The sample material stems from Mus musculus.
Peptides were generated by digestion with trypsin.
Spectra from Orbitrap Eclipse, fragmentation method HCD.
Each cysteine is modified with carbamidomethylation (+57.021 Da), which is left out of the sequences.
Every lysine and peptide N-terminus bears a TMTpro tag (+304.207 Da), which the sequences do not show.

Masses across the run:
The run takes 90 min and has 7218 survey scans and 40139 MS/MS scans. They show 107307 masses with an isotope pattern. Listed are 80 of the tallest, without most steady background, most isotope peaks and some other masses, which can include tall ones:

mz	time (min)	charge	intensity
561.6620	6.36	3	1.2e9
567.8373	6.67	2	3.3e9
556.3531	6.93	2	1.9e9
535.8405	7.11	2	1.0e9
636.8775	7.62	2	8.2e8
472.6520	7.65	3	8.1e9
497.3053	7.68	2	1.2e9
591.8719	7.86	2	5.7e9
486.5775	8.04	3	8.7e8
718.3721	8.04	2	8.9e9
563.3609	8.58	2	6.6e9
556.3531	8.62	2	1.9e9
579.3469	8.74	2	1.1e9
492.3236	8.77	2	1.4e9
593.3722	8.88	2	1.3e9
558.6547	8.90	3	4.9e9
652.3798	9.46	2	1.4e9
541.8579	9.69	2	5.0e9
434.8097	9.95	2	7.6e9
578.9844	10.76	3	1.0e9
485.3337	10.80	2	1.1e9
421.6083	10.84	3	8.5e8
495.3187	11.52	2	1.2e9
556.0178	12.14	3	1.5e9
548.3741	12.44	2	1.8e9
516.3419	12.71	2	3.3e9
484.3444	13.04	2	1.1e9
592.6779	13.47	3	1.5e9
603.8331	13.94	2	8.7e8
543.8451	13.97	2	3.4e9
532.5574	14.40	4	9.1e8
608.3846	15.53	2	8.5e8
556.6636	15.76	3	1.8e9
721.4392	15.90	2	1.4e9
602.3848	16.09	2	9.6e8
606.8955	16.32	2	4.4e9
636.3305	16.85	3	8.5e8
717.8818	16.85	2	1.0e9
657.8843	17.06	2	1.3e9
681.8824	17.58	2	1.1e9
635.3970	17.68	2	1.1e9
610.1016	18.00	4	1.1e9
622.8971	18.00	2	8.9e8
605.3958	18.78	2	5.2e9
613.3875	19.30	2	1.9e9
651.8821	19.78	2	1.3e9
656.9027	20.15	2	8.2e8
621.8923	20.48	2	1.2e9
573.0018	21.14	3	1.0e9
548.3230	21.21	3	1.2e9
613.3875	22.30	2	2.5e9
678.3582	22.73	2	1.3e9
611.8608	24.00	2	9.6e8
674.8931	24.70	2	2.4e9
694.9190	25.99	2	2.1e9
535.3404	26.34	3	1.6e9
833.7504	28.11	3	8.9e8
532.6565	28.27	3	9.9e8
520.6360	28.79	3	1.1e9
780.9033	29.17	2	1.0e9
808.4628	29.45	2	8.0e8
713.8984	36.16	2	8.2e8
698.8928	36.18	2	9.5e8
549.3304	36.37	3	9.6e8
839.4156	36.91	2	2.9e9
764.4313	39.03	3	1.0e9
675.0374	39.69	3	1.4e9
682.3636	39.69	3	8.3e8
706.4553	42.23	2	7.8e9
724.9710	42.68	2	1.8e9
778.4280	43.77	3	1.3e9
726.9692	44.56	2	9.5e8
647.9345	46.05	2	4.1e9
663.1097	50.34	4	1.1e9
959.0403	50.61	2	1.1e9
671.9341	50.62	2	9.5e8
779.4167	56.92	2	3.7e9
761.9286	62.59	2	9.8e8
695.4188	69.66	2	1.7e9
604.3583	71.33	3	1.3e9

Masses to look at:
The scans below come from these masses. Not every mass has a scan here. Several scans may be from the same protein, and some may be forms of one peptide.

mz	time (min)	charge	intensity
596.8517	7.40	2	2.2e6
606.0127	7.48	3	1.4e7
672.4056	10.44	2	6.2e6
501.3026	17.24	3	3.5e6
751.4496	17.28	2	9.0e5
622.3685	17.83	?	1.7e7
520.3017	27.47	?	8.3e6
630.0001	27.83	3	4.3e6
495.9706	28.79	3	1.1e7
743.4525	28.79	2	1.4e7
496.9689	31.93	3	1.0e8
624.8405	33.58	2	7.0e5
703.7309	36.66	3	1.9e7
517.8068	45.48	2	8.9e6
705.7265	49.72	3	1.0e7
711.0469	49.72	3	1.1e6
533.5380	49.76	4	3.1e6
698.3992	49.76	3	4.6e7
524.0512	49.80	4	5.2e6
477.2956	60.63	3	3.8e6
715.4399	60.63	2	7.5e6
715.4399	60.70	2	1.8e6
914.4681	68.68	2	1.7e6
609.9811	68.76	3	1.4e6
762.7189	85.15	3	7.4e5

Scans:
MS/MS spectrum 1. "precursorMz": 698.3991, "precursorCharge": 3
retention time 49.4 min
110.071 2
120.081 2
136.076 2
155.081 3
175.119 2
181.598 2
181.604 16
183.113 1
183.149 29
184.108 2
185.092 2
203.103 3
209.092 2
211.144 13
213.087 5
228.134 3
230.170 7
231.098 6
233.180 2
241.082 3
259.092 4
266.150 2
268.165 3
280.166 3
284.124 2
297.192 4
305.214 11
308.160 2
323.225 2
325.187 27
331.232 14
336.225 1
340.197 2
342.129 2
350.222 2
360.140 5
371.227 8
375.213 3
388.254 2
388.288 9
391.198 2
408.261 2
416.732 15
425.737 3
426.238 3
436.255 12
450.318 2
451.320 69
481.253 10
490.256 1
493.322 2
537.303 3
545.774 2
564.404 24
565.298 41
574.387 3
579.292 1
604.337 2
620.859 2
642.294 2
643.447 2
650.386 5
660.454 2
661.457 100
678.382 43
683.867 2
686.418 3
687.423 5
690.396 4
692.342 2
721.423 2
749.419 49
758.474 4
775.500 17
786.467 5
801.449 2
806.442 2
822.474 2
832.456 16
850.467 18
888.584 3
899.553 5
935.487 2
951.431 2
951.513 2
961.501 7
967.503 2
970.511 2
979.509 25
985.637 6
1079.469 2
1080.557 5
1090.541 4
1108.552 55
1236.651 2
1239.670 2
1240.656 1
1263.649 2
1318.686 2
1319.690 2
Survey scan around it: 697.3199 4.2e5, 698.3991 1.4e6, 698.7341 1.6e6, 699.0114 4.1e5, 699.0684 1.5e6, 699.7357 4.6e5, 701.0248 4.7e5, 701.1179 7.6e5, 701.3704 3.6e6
Best candidate: MEIATEEPLNPIK
Estimated probability: 0.99
From: Inorganic pyrophosphatase 2, mitochondrial (Ppa2, Q91VM9)
Fragment annotation: int. PL-28 at 183.149, int. TE-28 at 203.103, int. PL at 211.144, int. TE-18 at 213.087, int. LN at 228.134, int. TE at 231.098, int. EE-18 at 241.082, int. EE at 259.092, cleaved tag at 305.214, int. PLN at 325.187, y3^2+ at 331.232, int. TEE-18 at 342.129, int. TEE at 360.140, y4^2+ at 388.254, a1 at 408.261, b1 at 436.255, y1 at 451.320, y6^2+ at 493.322, a2 at 537.303, y2 at 564.404, b2 at 565.298, y3-18 at 643.447, a3 at 650.386, y3 at 661.457, b3 at 678.382, a4 at 721.423, b4 at 749.419, y4-17 at 758.474, y4 at 775.500, a5 at 822.474, b5-18 at 832.456, b5 at 850.467, y5 at 888.584, a6 at 951.513, b6-18 at 961.501, b6 at 979.509, y6 at 985.637, a7 at 1080.557, b7-18 at 1090.541, b7 at 1108.552, b9 at 1318.686, b9 isotope at 1319.690

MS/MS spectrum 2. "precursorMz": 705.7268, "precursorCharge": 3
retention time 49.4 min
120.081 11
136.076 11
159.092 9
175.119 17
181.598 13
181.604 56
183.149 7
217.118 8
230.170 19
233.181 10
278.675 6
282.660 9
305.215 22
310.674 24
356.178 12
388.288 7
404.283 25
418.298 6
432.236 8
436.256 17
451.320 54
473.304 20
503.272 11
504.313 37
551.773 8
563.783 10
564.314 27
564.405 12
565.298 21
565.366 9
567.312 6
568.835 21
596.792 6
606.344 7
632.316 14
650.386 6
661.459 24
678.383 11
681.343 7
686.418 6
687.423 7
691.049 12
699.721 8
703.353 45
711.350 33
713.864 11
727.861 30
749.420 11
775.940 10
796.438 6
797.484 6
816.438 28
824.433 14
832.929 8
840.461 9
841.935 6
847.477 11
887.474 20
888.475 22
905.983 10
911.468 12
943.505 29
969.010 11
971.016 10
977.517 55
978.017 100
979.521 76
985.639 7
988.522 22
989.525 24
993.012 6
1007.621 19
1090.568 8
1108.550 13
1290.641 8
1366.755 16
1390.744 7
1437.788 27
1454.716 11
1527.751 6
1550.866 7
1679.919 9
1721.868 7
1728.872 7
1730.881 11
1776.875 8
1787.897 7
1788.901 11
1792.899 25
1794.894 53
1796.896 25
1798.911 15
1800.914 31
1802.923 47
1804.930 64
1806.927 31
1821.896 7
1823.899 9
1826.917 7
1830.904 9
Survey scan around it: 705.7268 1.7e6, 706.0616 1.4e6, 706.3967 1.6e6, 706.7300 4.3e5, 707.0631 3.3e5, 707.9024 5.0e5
Best candidate: none found

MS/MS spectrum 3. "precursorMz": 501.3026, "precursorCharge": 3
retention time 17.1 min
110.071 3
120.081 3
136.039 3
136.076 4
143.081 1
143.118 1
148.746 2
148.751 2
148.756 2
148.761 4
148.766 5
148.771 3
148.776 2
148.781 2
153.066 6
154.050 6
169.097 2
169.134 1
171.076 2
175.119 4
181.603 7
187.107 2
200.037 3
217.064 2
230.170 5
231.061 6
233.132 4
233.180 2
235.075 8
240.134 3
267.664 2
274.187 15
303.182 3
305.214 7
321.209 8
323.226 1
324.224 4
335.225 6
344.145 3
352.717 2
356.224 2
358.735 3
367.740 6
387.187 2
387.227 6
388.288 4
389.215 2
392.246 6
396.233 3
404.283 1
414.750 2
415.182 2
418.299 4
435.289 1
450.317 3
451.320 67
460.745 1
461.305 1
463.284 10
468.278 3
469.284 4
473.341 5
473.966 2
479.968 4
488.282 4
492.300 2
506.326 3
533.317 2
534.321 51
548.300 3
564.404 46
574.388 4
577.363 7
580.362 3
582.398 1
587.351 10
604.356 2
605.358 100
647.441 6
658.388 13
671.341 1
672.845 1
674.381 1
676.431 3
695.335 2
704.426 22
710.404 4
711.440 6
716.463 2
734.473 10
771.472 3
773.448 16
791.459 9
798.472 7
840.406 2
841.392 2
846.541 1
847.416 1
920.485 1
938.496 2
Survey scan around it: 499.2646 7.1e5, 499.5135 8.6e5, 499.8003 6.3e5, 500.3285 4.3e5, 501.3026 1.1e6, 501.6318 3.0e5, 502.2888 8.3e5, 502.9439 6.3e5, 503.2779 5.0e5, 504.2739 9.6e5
Best candidate: SAAAVSM[Oxidation]LK
Estimated probability: 0.99
From: Proteasome subunit alpha type-4 (Psma4, Q9R1P0)
Fragment annotation: int. AA at 143.081, int. VS-18 at 169.097, int. VS at 187.107, int. SM[Oxidation]-18 at 217.064, int. SM[Oxidation] at 235.075, cleaved tag at 305.214, y3-64^2+ at 324.224, y3^2+ at 356.224, b1 at 392.246, a2 at 435.289, y1 at 451.320, b2 at 463.284, prec-64^3+ at 479.968, a3 at 506.326, b3 at 534.321, y2 at 564.404, a4 at 577.363, b4-18 at 587.351, b4 at 605.358, y3-64 at 647.441, a5 at 676.431, b5 at 704.426, y3 at 711.440, y4-64 at 734.473, b6-18 at 773.448, b6 at 791.459, y4 at 798.472, b7-18 at 920.485, b7 at 938.496

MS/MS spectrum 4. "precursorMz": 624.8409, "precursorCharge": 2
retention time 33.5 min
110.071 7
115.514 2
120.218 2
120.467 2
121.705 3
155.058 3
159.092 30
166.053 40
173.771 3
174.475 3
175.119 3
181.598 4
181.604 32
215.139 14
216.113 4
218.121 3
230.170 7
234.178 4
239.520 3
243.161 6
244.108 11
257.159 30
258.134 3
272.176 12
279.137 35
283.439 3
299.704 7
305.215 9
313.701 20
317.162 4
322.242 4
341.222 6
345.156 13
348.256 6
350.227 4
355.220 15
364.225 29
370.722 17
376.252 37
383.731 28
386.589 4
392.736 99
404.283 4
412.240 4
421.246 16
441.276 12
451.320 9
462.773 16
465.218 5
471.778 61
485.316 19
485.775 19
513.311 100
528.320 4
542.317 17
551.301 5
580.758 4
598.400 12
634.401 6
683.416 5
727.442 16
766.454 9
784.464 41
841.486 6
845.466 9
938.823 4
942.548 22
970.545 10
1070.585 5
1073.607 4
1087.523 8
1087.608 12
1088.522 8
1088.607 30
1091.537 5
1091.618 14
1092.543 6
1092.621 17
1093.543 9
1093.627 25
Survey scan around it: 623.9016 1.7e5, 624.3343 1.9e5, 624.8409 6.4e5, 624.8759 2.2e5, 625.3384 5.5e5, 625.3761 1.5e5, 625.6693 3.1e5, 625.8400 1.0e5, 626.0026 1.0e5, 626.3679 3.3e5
Best candidate: AHLTGWLM[Oxidation]
Estimated probability: 0.99
From: Mineralization regulator ANKH (Ankh, Q9JHZ2)
Fragment annotation: H immonium at 110.071, W immonium at 159.092, y1 at 166.053, y2-64 at 215.139, int. GW-28 at 216.113, int. GW at 244.108, y2 at 279.137, cleaved tag at 305.215, int. TGW at 345.156, a1 at 348.256, b4-18^2+ at 355.220, b4^2+ at 364.225, b1 at 376.252, b5-18^2+ at 383.731, b5^2+ at 392.736, y3 at 465.218, a2 at 485.316, b6^2+ at 485.775, b2 at 513.311, b7^2+ at 542.317, a3 at 598.400, b4 at 727.442, b5-18 at 766.454, b5 at 784.464, a6 at 942.548, b6 at 970.545

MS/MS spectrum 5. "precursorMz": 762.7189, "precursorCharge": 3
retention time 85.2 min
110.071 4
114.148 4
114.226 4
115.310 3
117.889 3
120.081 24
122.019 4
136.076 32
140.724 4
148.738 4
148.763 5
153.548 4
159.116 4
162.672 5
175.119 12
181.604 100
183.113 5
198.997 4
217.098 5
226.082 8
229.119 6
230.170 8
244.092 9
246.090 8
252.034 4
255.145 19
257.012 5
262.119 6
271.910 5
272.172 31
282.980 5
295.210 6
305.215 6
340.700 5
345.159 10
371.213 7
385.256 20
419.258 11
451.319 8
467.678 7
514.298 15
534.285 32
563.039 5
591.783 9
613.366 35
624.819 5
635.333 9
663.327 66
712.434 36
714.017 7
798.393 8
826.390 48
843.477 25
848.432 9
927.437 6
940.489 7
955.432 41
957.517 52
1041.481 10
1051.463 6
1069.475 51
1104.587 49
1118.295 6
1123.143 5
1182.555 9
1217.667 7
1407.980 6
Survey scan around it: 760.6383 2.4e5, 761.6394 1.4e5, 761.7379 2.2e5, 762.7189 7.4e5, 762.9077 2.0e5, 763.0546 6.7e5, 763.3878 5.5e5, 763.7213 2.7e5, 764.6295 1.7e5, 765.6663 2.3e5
Best candidate: NDEYENLFNMVVEIPR
Estimated probability: 0.99
From: Inorganic pyrophosphatase 2, mitochondrial (Ppa2, Q91VM9)
Fragment annotation: F immonium at 120.081, Y immonium at 136.076, y1 at 175.119, int. EN-18 at 226.082, int. VE at 229.119, int. EN at 244.092, int. NM at 246.090, y2-17 at 255.145, int. FN at 262.119, y2 at 272.172, cleaved tag at 305.215, int. NMV at 345.159, y3 at 385.256, b1 at 419.258, y4 at 514.298, b2 at 534.285, y5 at 613.366, a3 at 635.333, b3 at 663.327, y6 at 712.434, a4 at 798.393, b4 at 826.390, y7 at 843.477, a5 at 927.437, y8-17 at 940.489, b5 at 955.432, y8 at 957.517, a6 at 1041.481, b6-18 at 1051.463, b6 at 1069.475, y9 at 1104.587, b7 at 1182.555, y10 at 1217.667

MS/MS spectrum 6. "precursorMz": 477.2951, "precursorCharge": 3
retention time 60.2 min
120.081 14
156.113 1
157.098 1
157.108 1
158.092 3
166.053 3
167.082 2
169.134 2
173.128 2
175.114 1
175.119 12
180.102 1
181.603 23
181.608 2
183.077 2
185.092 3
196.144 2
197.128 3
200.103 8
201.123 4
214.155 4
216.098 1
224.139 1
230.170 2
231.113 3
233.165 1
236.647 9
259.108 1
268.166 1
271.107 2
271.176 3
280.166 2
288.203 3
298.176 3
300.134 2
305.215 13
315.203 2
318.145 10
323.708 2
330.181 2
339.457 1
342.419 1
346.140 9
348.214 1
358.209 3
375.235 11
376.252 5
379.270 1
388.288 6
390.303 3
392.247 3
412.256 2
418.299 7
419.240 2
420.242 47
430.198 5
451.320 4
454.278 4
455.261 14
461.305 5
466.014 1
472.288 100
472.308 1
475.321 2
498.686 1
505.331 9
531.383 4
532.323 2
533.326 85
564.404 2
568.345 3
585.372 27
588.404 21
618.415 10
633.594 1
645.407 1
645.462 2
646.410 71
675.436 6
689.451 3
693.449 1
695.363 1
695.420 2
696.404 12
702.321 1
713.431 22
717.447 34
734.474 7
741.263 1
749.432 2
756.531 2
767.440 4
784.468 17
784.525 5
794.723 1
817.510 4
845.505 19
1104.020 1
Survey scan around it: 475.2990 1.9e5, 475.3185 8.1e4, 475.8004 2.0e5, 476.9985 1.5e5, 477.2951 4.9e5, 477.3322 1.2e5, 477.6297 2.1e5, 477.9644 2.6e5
Best candidate: DLLAQLPSLR
Estimated probability: 0.99
From: Trophoblast glycoprotein (Tpbg, Q9Z0L0)
Fragment annotation: int. PS-28 at 157.098, y1-18 at 157.108, y1-17 at 158.092, int. PS-18 at 167.082, int. SL-28 at 173.128, y1 at 175.119, int. PS at 185.092, int. AQ at 200.103, int. SL at 201.123, y4^2+ at 236.647, y2-17 at 271.176, int. LPS-18 at 280.166, y2 at 288.203, int. LPS at 298.176, cleaved tag at 305.215, y6-18^2+ at 348.214, y3-17 at 358.209, y3 at 375.235, a1 at 392.247, b1 at 420.242, y4-18 at 454.278, y4-17 at 455.261, y4 at 472.288, a2 at 505.331, b2 at 533.326, y5-17 at 568.345, y5 at 585.372, a3 at 618.415, b3 at 646.410, a4 at 689.451, y6-18 at 695.420, y6-17 at 696.404, y6 at 713.431, b4 at 717.447, y7-17 at 767.440, y7 at 784.468, a5 at 817.510, b5 at 845.505

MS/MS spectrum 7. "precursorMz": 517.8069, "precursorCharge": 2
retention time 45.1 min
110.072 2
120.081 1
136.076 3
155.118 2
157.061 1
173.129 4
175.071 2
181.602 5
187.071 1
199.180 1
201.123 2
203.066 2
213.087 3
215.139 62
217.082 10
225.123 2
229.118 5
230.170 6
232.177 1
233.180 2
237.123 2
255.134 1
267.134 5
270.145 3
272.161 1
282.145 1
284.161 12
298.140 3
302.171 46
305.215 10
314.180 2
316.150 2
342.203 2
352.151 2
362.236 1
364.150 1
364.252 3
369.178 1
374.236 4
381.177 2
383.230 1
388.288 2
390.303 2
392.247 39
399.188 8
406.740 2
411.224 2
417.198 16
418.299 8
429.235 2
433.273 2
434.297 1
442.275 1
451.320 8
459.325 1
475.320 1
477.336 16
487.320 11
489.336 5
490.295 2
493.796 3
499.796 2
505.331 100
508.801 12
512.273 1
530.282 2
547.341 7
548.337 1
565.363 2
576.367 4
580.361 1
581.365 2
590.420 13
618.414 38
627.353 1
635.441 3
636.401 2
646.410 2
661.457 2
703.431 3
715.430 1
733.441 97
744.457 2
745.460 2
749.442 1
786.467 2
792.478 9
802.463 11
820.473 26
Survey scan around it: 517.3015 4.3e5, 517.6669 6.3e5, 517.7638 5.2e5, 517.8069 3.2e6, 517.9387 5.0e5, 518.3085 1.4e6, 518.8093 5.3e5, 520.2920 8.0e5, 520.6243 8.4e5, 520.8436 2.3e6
Best candidate: SLVESVP
Estimated probability: 0.55
From: Inorganic pyrophosphatase 2, mitochondrial (Ppa2, Q91VM9), if the peptide is right
Fragment annotation: int. VE-28 at 201.123, y2 at 215.139, int. ES at 217.082, int. VE at 229.118, y3-18 at 284.161, int. VES-18 at 298.140, y3 at 302.171, cleaved tag at 305.215, int. VES at 316.150, int. LVE at 342.203, a1 at 364.252, b1 at 392.247, int. LVES at 429.235, a2 at 477.336, b2-18 at 487.320, b2 at 505.331, prec-18^2+ at 508.801, y5-18 at 512.273, y5 at 530.282, b4-18 at 715.430, b4 at 733.441, a5 at 792.478, b5-18 at 802.463, b5 at 820.473

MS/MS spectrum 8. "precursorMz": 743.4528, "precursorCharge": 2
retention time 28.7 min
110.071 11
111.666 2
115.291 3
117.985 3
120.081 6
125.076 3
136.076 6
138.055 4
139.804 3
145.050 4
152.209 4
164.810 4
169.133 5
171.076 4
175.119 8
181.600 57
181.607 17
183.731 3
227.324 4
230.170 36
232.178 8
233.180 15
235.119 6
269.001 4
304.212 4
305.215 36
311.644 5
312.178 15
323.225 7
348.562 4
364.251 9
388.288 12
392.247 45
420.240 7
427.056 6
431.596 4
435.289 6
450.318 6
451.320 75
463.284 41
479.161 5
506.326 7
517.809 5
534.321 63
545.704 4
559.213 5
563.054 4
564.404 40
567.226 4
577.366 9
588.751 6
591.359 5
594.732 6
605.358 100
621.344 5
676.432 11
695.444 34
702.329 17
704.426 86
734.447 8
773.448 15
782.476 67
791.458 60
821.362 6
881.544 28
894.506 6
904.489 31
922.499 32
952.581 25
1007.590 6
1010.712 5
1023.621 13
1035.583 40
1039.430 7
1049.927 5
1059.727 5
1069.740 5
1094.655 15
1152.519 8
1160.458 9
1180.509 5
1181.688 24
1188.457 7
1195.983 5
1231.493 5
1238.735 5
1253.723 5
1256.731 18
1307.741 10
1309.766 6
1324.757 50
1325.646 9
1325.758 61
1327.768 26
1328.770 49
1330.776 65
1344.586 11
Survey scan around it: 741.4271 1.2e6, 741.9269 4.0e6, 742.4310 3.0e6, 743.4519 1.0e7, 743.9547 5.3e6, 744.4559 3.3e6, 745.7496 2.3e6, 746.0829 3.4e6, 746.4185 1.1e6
Relative to scan 3, this peptide measures about 15.99 Da lighter. Recurring here: scan 3's b1, b2, b3, b4, b5, b6, y1 and y2. Moved by the same mass: that scan's b7 to 922.499, y3 to 695.444, y4 to 782.476.
Best candidate: SAAAVSMLK
Estimated probability: 0.99
From: Proteasome subunit alpha type-4 (Psma4, Q9R1P0)
Fragment annotation: cleaved tag at 305.215, a1 at 364.251, b1 at 392.247, a2 at 435.289, y1 at 451.320, b2 at 463.284, a3 at 506.326, b3 at 534.321, y2 at 564.404, a4 at 577.366, b4 at 605.358, a5 at 676.432, y3 at 695.444, b5 at 704.426, prec-18^2+ at 734.447, b6-18 at 773.448, y4 at 782.476, b6 at 791.458, y5 at 881.544, a7 at 894.506, b7-18 at 904.489, b7 at 922.499, y6 at 952.581, a8 at 1007.590, y7 at 1023.621, b8 at 1035.583, y8 at 1094.655

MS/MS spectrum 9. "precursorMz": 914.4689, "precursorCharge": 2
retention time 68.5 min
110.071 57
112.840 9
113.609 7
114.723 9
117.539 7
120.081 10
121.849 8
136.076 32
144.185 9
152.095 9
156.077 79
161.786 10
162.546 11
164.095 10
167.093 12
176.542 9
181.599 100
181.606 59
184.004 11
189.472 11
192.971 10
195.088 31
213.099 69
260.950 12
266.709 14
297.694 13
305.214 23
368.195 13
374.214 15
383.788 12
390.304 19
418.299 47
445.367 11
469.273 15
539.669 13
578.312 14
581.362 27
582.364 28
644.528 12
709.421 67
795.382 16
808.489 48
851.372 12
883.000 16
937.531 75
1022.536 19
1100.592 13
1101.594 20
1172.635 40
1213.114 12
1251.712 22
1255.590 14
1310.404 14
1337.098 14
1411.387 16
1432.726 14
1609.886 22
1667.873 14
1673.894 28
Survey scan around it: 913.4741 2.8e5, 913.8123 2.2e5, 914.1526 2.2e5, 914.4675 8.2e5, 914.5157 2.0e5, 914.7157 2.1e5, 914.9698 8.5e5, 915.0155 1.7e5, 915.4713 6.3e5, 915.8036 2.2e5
Best candidate: LYQVEYAMEAIGH
Estimated probability: 0.99
From: Proteasome subunit alpha type-4 (Psma4, Q9R1P0)
Fragment annotation: H immonium at 110.071, Y immonium at 136.076, y1 at 156.077, y2-18 at 195.088, y2 at 213.099, cleaved tag at 305.214, a1 at 390.304, b1 at 418.299, b2 at 581.362, b3 at 709.421, b4 at 808.489, b5 at 937.531, b6 at 1100.592

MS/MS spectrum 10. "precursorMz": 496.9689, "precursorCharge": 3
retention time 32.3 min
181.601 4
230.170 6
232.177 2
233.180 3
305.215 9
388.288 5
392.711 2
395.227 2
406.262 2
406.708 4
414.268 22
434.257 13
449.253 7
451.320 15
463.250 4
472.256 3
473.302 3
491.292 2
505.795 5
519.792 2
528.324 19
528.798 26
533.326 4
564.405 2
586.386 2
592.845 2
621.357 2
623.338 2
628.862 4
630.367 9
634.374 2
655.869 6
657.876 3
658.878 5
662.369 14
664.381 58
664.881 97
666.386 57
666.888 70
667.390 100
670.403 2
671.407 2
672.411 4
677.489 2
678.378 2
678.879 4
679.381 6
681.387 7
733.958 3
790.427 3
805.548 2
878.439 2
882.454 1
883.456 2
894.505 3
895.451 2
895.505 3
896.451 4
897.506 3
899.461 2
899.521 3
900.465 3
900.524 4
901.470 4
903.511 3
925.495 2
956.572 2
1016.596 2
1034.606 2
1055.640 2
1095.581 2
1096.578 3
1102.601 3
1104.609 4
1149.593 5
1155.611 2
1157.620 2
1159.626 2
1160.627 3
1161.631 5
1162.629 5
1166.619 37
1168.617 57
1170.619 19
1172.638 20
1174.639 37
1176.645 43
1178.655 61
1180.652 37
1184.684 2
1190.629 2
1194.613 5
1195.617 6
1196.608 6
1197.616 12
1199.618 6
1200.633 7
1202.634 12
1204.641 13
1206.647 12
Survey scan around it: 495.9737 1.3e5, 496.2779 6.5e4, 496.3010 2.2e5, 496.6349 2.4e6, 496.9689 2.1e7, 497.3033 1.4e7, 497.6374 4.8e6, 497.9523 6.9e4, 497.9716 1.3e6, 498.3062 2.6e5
Best candidate: EVEQLIK + a sodium ion in place of a proton (+21.982 Da) (site open)
Estimated probability: 0.40
From: Proteasome subunit alpha type-4 (Psma4, Q9R1P0), if the peptide is right
Fragment annotation: cleaved tag at 305.215, a1 at 406.262, b1 at 434.257, y1 at 451.320, prec-17^3+ at 491.292, y6^2+ at 528.324, b2 at 533.326, y2 at 564.405, y3 at 677.489, y4 at 805.548, b5 at 925.495, y5 at 956.572, y6 at 1055.640

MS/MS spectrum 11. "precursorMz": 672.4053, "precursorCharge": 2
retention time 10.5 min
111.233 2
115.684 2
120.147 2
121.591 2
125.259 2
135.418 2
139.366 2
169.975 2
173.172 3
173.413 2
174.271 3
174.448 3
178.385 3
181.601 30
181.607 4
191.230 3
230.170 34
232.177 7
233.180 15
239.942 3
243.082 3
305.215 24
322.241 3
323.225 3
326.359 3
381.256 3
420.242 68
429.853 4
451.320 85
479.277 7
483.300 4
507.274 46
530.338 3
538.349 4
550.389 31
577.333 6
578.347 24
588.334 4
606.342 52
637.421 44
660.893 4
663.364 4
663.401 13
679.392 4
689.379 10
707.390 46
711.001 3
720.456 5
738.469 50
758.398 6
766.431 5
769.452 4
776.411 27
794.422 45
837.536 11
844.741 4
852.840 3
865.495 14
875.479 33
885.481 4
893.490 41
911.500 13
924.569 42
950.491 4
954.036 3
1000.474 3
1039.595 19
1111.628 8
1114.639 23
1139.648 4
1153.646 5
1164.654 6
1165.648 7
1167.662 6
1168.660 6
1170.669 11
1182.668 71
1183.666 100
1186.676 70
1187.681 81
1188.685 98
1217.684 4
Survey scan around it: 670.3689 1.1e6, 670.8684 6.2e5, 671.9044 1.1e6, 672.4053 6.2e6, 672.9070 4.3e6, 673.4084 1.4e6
Best candidate: DSVTSVK
Estimated probability: 0.99
From: ADP-ribosylation factor-like protein 6 (Arl6, O88848)
Fragment annotation: cleaved tag at 305.215, b1 at 420.242, y1 at 451.320, a2 at 479.277, b2 at 507.274, y2 at 550.389, a3 at 578.347, b3-18 at 588.334, b3 at 606.342, y3 at 637.421, prec-18^2+ at 663.401, a4 at 679.392, b4-18 at 689.379, b4 at 707.390, y4-18 at 720.456, y4 at 738.469, a5 at 766.431, b5-18 at 776.411, b5 at 794.422, y5 at 837.536, a6 at 865.495, b6-18 at 875.479, b6 at 893.490, y6 at 924.569

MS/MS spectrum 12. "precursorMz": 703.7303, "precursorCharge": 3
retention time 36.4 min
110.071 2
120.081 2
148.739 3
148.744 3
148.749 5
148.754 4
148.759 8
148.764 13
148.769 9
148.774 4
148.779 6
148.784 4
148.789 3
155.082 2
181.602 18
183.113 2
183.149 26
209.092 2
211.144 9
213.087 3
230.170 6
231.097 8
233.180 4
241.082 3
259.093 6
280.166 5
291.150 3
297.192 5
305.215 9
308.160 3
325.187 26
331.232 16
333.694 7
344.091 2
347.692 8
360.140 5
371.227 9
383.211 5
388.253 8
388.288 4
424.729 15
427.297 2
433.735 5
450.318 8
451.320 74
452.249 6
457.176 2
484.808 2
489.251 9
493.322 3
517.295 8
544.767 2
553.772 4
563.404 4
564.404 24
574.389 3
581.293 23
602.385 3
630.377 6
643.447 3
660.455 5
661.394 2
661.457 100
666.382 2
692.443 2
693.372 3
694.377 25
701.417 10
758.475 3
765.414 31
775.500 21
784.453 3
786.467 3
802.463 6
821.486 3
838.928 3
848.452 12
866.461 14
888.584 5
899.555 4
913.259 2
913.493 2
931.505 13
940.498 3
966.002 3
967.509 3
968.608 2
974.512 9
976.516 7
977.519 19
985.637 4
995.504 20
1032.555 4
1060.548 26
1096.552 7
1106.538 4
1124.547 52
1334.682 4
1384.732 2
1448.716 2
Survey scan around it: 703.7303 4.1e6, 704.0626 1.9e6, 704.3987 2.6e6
Against scan 1, the neutral mass is about 15.99 Da heavier. Recurring here: scan 1's y2, y3, y3^2+, y4, y4^2+, y5, y6 and y6^2+. Moved by the same mass: scan 1's b1 to 452.249, b2 to 581.293, b3 to 694.377, b4 to 765.414, b5 to 866.461.
Best candidate: M[Oxidation]EIATEEPLNPIK
Estimated probability: 0.99
From: Inorganic pyrophosphatase 2, mitochondrial (Ppa2, Q91VM9)
Fragment annotation: int. PL-28 at 183.149, int. PL at 211.144, int. TE-18 at 213.087, int. TE at 231.097, int. EE-18 at 241.082, int. EE at 259.093, cleaved tag at 305.215, int. PLN at 325.187, y3^2+ at 331.232, int. TEE at 360.140, y4^2+ at 388.253, y1 at 451.320, b1 at 452.249, y6-17^2+ at 484.808, y6^2+ at 493.322, b2-64 at 517.295, y2 at 564.404, b2 at 581.293, b3-64 at 630.377, y3-18 at 643.447, y3 at 661.457, a3 at 666.382, b3 at 694.377, b4-64 at 701.417, y4-17 at 758.475, b4 at 765.414, y4 at 775.500, b5-64 at 802.463, b5-18 at 848.452, b5 at 866.461, y5 at 888.584, b6-64 at 931.505, a6 at 967.509, y6-17 at 968.608, y6 at 985.637, b6 at 995.504, b7-64 at 1060.548, a7 at 1096.552, b7-18 at 1106.538, b7 at 1124.547, b9 at 1334.682, b10-64 at 1384.732, b10 at 1448.716

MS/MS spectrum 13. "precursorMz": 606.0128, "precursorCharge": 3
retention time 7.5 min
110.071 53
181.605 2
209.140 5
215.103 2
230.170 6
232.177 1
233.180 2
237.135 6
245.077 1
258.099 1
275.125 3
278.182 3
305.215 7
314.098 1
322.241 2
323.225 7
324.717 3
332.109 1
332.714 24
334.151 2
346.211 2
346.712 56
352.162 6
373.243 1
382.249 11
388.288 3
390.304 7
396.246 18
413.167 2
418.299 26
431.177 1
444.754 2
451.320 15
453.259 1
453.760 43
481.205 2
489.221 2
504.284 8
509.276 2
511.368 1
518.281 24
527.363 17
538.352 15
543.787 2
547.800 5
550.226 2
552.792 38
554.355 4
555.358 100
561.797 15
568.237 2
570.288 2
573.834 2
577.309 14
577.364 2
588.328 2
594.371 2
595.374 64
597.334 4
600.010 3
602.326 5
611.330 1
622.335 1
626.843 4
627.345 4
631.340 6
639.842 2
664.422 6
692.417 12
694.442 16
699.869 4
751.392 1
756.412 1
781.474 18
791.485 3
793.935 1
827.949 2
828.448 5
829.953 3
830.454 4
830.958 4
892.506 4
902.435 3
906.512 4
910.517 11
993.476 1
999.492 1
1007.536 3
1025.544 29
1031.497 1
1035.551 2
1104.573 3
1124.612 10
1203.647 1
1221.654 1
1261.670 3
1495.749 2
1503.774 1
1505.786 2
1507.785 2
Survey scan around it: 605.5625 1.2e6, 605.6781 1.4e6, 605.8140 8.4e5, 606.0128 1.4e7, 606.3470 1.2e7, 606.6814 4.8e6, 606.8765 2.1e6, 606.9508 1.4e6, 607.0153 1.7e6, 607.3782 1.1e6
Best candidate: LHHVDESVGSK
Estimated probability: 0.99
From: Mineralization regulator ANKH (Ankh, Q9JHZ2)
Fragment annotation: H immonium at 110.071, int. HV-28 at 209.140, int. VD at 215.103, int. HV at 237.135, int. DE at 245.077, int. HH at 275.125, b2^2+ at 278.182, cleaved tag at 305.215, int. DES-18 at 314.098, int. DES at 332.109, b3^2+ at 346.712, int. HVD at 352.162, a1 at 390.304, b4^2+ at 396.246, b1 at 418.299, int. VDES at 431.177, b5-18^2+ at 444.754, y1 at 451.320, b5^2+ at 453.760, int. HVDE at 481.205, int. HHVD at 489.221, b6-18^2+ at 509.276, b6^2+ at 518.281, a2 at 527.363, y2 at 538.352, b7-18^2+ at 552.792, b2 at 555.358, b7^2+ at 561.797, y3-18 at 577.364, y3 at 595.374, prec-18^3+ at 600.010, b8-18^2+ at 602.326, b8^2+ at 611.330, y9-18^2+ at 622.335, y9^2+ at 631.340, b9^2+ at 639.842, a3 at 664.422, b3 at 692.417, y4 at 694.442, y10^2+ at 699.869, y5 at 781.474, b4 at 791.485, y6-18 at 892.506, b5 at 906.512, y6 at 910.517, y7-18 at 1007.536, y7 at 1025.544, b6 at 1035.551, b7-18 at 1104.573, y8 at 1124.612, b8-18 at 1203.647, b8 at 1221.654, y9 at 1261.670

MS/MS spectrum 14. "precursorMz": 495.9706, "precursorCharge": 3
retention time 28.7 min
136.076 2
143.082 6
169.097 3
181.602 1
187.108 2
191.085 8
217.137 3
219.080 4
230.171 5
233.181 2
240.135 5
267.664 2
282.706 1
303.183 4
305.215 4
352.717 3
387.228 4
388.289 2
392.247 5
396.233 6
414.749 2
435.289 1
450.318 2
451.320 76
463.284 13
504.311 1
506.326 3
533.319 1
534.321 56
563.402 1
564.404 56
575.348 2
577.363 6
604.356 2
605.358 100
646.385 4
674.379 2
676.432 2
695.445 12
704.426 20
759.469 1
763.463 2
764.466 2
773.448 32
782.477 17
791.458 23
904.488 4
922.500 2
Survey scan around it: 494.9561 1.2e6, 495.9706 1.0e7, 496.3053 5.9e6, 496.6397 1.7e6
Same neutral mass as scan 8, in a different charge state and at about the same time. The peaks in common include that scan's b4, b5, b6, b7, y1, y2, y3 and y4.
Best candidate: SAAAVSMLK
Estimated probability: 0.99
From: Proteasome subunit alpha type-4 (Psma4, Q9R1P0)
Fragment annotation: int. AA at 143.082, int. VS-18 at 169.097, int. VS at 187.108, int. SM-28 at 191.085, int. SM at 219.080, y2^2+ at 282.706, cleaved tag at 305.215, b1 at 392.247, a2 at 435.289, y1 at 451.320, b2 at 463.284, a3 at 506.326, b3 at 534.321, y2 at 564.404, a4 at 577.363, b4 at 605.358, a5 at 676.432, y3 at 695.445, b5 at 704.426, a6 at 763.463, y4-18 at 764.466, b6-18 at 773.448, y4 at 782.477, b6 at 791.458, b7-18 at 904.488, b7 at 922.500

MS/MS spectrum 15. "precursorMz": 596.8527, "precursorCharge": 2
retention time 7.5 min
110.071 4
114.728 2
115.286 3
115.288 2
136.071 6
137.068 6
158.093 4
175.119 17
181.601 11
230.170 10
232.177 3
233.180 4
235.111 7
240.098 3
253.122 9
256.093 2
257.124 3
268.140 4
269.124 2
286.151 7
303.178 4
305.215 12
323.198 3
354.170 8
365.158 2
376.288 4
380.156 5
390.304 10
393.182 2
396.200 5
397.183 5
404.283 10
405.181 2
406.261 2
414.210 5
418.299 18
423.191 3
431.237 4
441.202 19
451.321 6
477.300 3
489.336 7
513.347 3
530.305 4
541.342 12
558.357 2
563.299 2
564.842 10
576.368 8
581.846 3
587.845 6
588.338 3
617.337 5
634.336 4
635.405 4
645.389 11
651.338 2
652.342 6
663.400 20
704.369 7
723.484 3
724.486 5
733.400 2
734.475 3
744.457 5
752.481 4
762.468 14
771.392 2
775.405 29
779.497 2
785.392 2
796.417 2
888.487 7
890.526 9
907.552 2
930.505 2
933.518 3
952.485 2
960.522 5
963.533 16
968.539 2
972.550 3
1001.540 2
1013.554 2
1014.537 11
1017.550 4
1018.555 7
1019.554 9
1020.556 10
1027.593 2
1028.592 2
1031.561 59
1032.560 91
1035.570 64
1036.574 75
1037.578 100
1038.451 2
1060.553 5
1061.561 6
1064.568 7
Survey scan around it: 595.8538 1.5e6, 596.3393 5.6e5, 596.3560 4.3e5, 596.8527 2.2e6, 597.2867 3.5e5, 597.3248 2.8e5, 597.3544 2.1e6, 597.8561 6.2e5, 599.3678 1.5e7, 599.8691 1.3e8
Best candidate: IASSVQQR
Estimated probability: 0.99
From: WD repeat-containing protein 89 (Wdr89, Q9D0R9)
Fragment annotation: y1-17 at 158.093, y1 at 175.119, y2-17 at 286.151, y2 at 303.178, cleaved tag at 305.215, a1 at 390.304, y3-17 at 414.210, b1 at 418.299, y3 at 431.237, b2 at 489.336, y4 at 530.305, b3-18 at 558.357, b3 at 576.368, prec-18^2+ at 587.845, prec-17^2+ at 588.338, y5 at 617.337, a4 at 635.405, b4-18 at 645.389, b4 at 663.400, y6 at 704.369, a5 at 734.475, b5-18 at 744.457, b5 at 762.468, y7 at 775.405, b6 at 890.526

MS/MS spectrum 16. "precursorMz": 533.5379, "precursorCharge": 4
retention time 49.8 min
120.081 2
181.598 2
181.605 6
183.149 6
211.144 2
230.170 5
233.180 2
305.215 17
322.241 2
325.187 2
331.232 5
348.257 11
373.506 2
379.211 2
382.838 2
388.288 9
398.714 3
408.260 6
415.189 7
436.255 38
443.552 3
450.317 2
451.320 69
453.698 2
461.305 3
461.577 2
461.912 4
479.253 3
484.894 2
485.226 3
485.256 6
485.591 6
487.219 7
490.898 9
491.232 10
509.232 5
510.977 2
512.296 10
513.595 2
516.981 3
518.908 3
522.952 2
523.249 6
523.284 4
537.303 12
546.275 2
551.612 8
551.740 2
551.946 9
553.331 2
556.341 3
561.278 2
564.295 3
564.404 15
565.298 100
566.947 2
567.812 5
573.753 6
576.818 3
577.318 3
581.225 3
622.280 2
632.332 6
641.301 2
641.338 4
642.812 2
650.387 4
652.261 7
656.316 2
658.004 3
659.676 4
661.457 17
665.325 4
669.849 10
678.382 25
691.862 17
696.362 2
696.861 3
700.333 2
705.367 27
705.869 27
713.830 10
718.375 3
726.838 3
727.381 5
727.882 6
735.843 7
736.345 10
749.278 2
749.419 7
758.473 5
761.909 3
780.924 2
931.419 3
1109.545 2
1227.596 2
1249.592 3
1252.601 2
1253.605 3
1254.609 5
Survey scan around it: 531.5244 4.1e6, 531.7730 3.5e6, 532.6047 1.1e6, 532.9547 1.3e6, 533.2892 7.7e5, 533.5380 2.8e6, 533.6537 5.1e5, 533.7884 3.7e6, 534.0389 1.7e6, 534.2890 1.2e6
Against scan 1, the neutral mass is about 37.95 Da heavier. Shared peaks include scan 1's b1, b2, b3, b4, y1, y2, y3 and y3^2+.
Best candidate: MEIATEEPLNPIK plus a calcium ion in place of two protons (+37.947 Da), site not determined
Estimated probability: 0.90
From: Inorganic pyrophosphatase 2, mitochondrial (Ppa2, Q91VM9)
Fragment annotation: int. PL-28 at 183.149, int. PL at 211.144, cleaved tag at 305.215, int. PLN at 325.187, y3^2+ at 331.232, a1 at 408.260, b1 at 436.255, y1 at 451.320, a2 at 537.303, y2 at 564.404, b2 at 565.298, y7-18^2+ at 567.812, y7^2+ at 576.818, y7^2+ isotope at 577.318, y8-18^2+ at 632.332, y8^2+ at 641.338, a3 at 650.387, y3 at 661.457, b3 at 678.382, y9^2+ at 691.862, y10-18^2+ at 718.375, y10^2+ at 727.381, y10^2+ isotope at 727.882, b4 at 749.419, y4-17 at 758.473

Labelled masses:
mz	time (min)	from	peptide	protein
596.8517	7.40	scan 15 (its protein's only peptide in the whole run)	IASSVQQR	Wdr89 (rests on one peptide)
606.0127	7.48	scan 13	LHHVDESVGSK	Ankh
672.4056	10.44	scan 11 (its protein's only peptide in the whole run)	DSVTSVK	Arl6 (rests on one peptide)
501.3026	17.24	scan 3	SAAAVSM[Oxidation]LK	Psma4
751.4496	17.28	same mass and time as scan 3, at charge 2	SAAAVSM[Oxidation]LK	Psma4
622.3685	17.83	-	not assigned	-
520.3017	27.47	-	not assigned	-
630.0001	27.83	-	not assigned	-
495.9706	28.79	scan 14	SAAAVSMLK	Psma4
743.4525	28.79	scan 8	SAAAVSMLK	Psma4
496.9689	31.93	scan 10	EVEQLIK and a sodium ion in place of a proton (+21.982 Da), position not fixed by the fragments (only a guess)	Psma4, if the peptide is right
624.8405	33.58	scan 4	AHLTGWLM[Oxidation]	Ankh
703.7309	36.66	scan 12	M[Oxidation]EIATEEPLNPIK	Ppa2
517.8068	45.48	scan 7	SLVESVP (uncertain)	Ppa2, if the peptide is right
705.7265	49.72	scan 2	not assigned	-
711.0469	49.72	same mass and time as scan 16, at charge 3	MEIATEEPLNPIK plus a calcium ion in place of two protons (+37.947 Da), site not determined	Ppa2
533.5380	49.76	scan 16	MEIATEEPLNPIK plus a calcium ion in place of two protons (+37.947 Da), site not determined	Ppa2
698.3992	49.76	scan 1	MEIATEEPLNPIK	Ppa2
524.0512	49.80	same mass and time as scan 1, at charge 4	MEIATEEPLNPIK	Ppa2
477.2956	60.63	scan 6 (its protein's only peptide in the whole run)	DLLAQLPSLR	Tpbg (rests on one peptide)
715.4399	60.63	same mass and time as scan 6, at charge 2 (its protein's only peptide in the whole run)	DLLAQLPSLR	Tpbg (rests on one peptide)
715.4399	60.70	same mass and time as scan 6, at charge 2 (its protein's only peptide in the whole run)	DLLAQLPSLR	Tpbg (rests on one peptide)
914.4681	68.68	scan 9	LYQVEYAMEAIGH	Psma4
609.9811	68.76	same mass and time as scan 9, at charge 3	LYQVEYAMEAIGH	Psma4
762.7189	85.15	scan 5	NDEYENLFNMVVEIPR	Ppa2

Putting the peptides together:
- Scans 1, 5, 12 and 16: 2 peptides of Inorganic pyrophosphatase 2, mitochondrial (Ppa2, Q91VM9). These scans cover residues 80-95 and 101-113 of its 330 residues. Scan 7 may belong here too.
- Scans 3, 8, 9 and 14: 2 peptides of Proteasome subunit alpha type-4 (Psma4, Q9R1P0). These scans cover residues 18-30 and 168-176 of its 261 residues. Scan 10 may belong here too.
- Scans 4 and 13: 2 peptides of Mineralization regulator ANKH (Ankh, Q9JHZ2). These scans cover residues 117-127 and 385-392 of its 492 residues.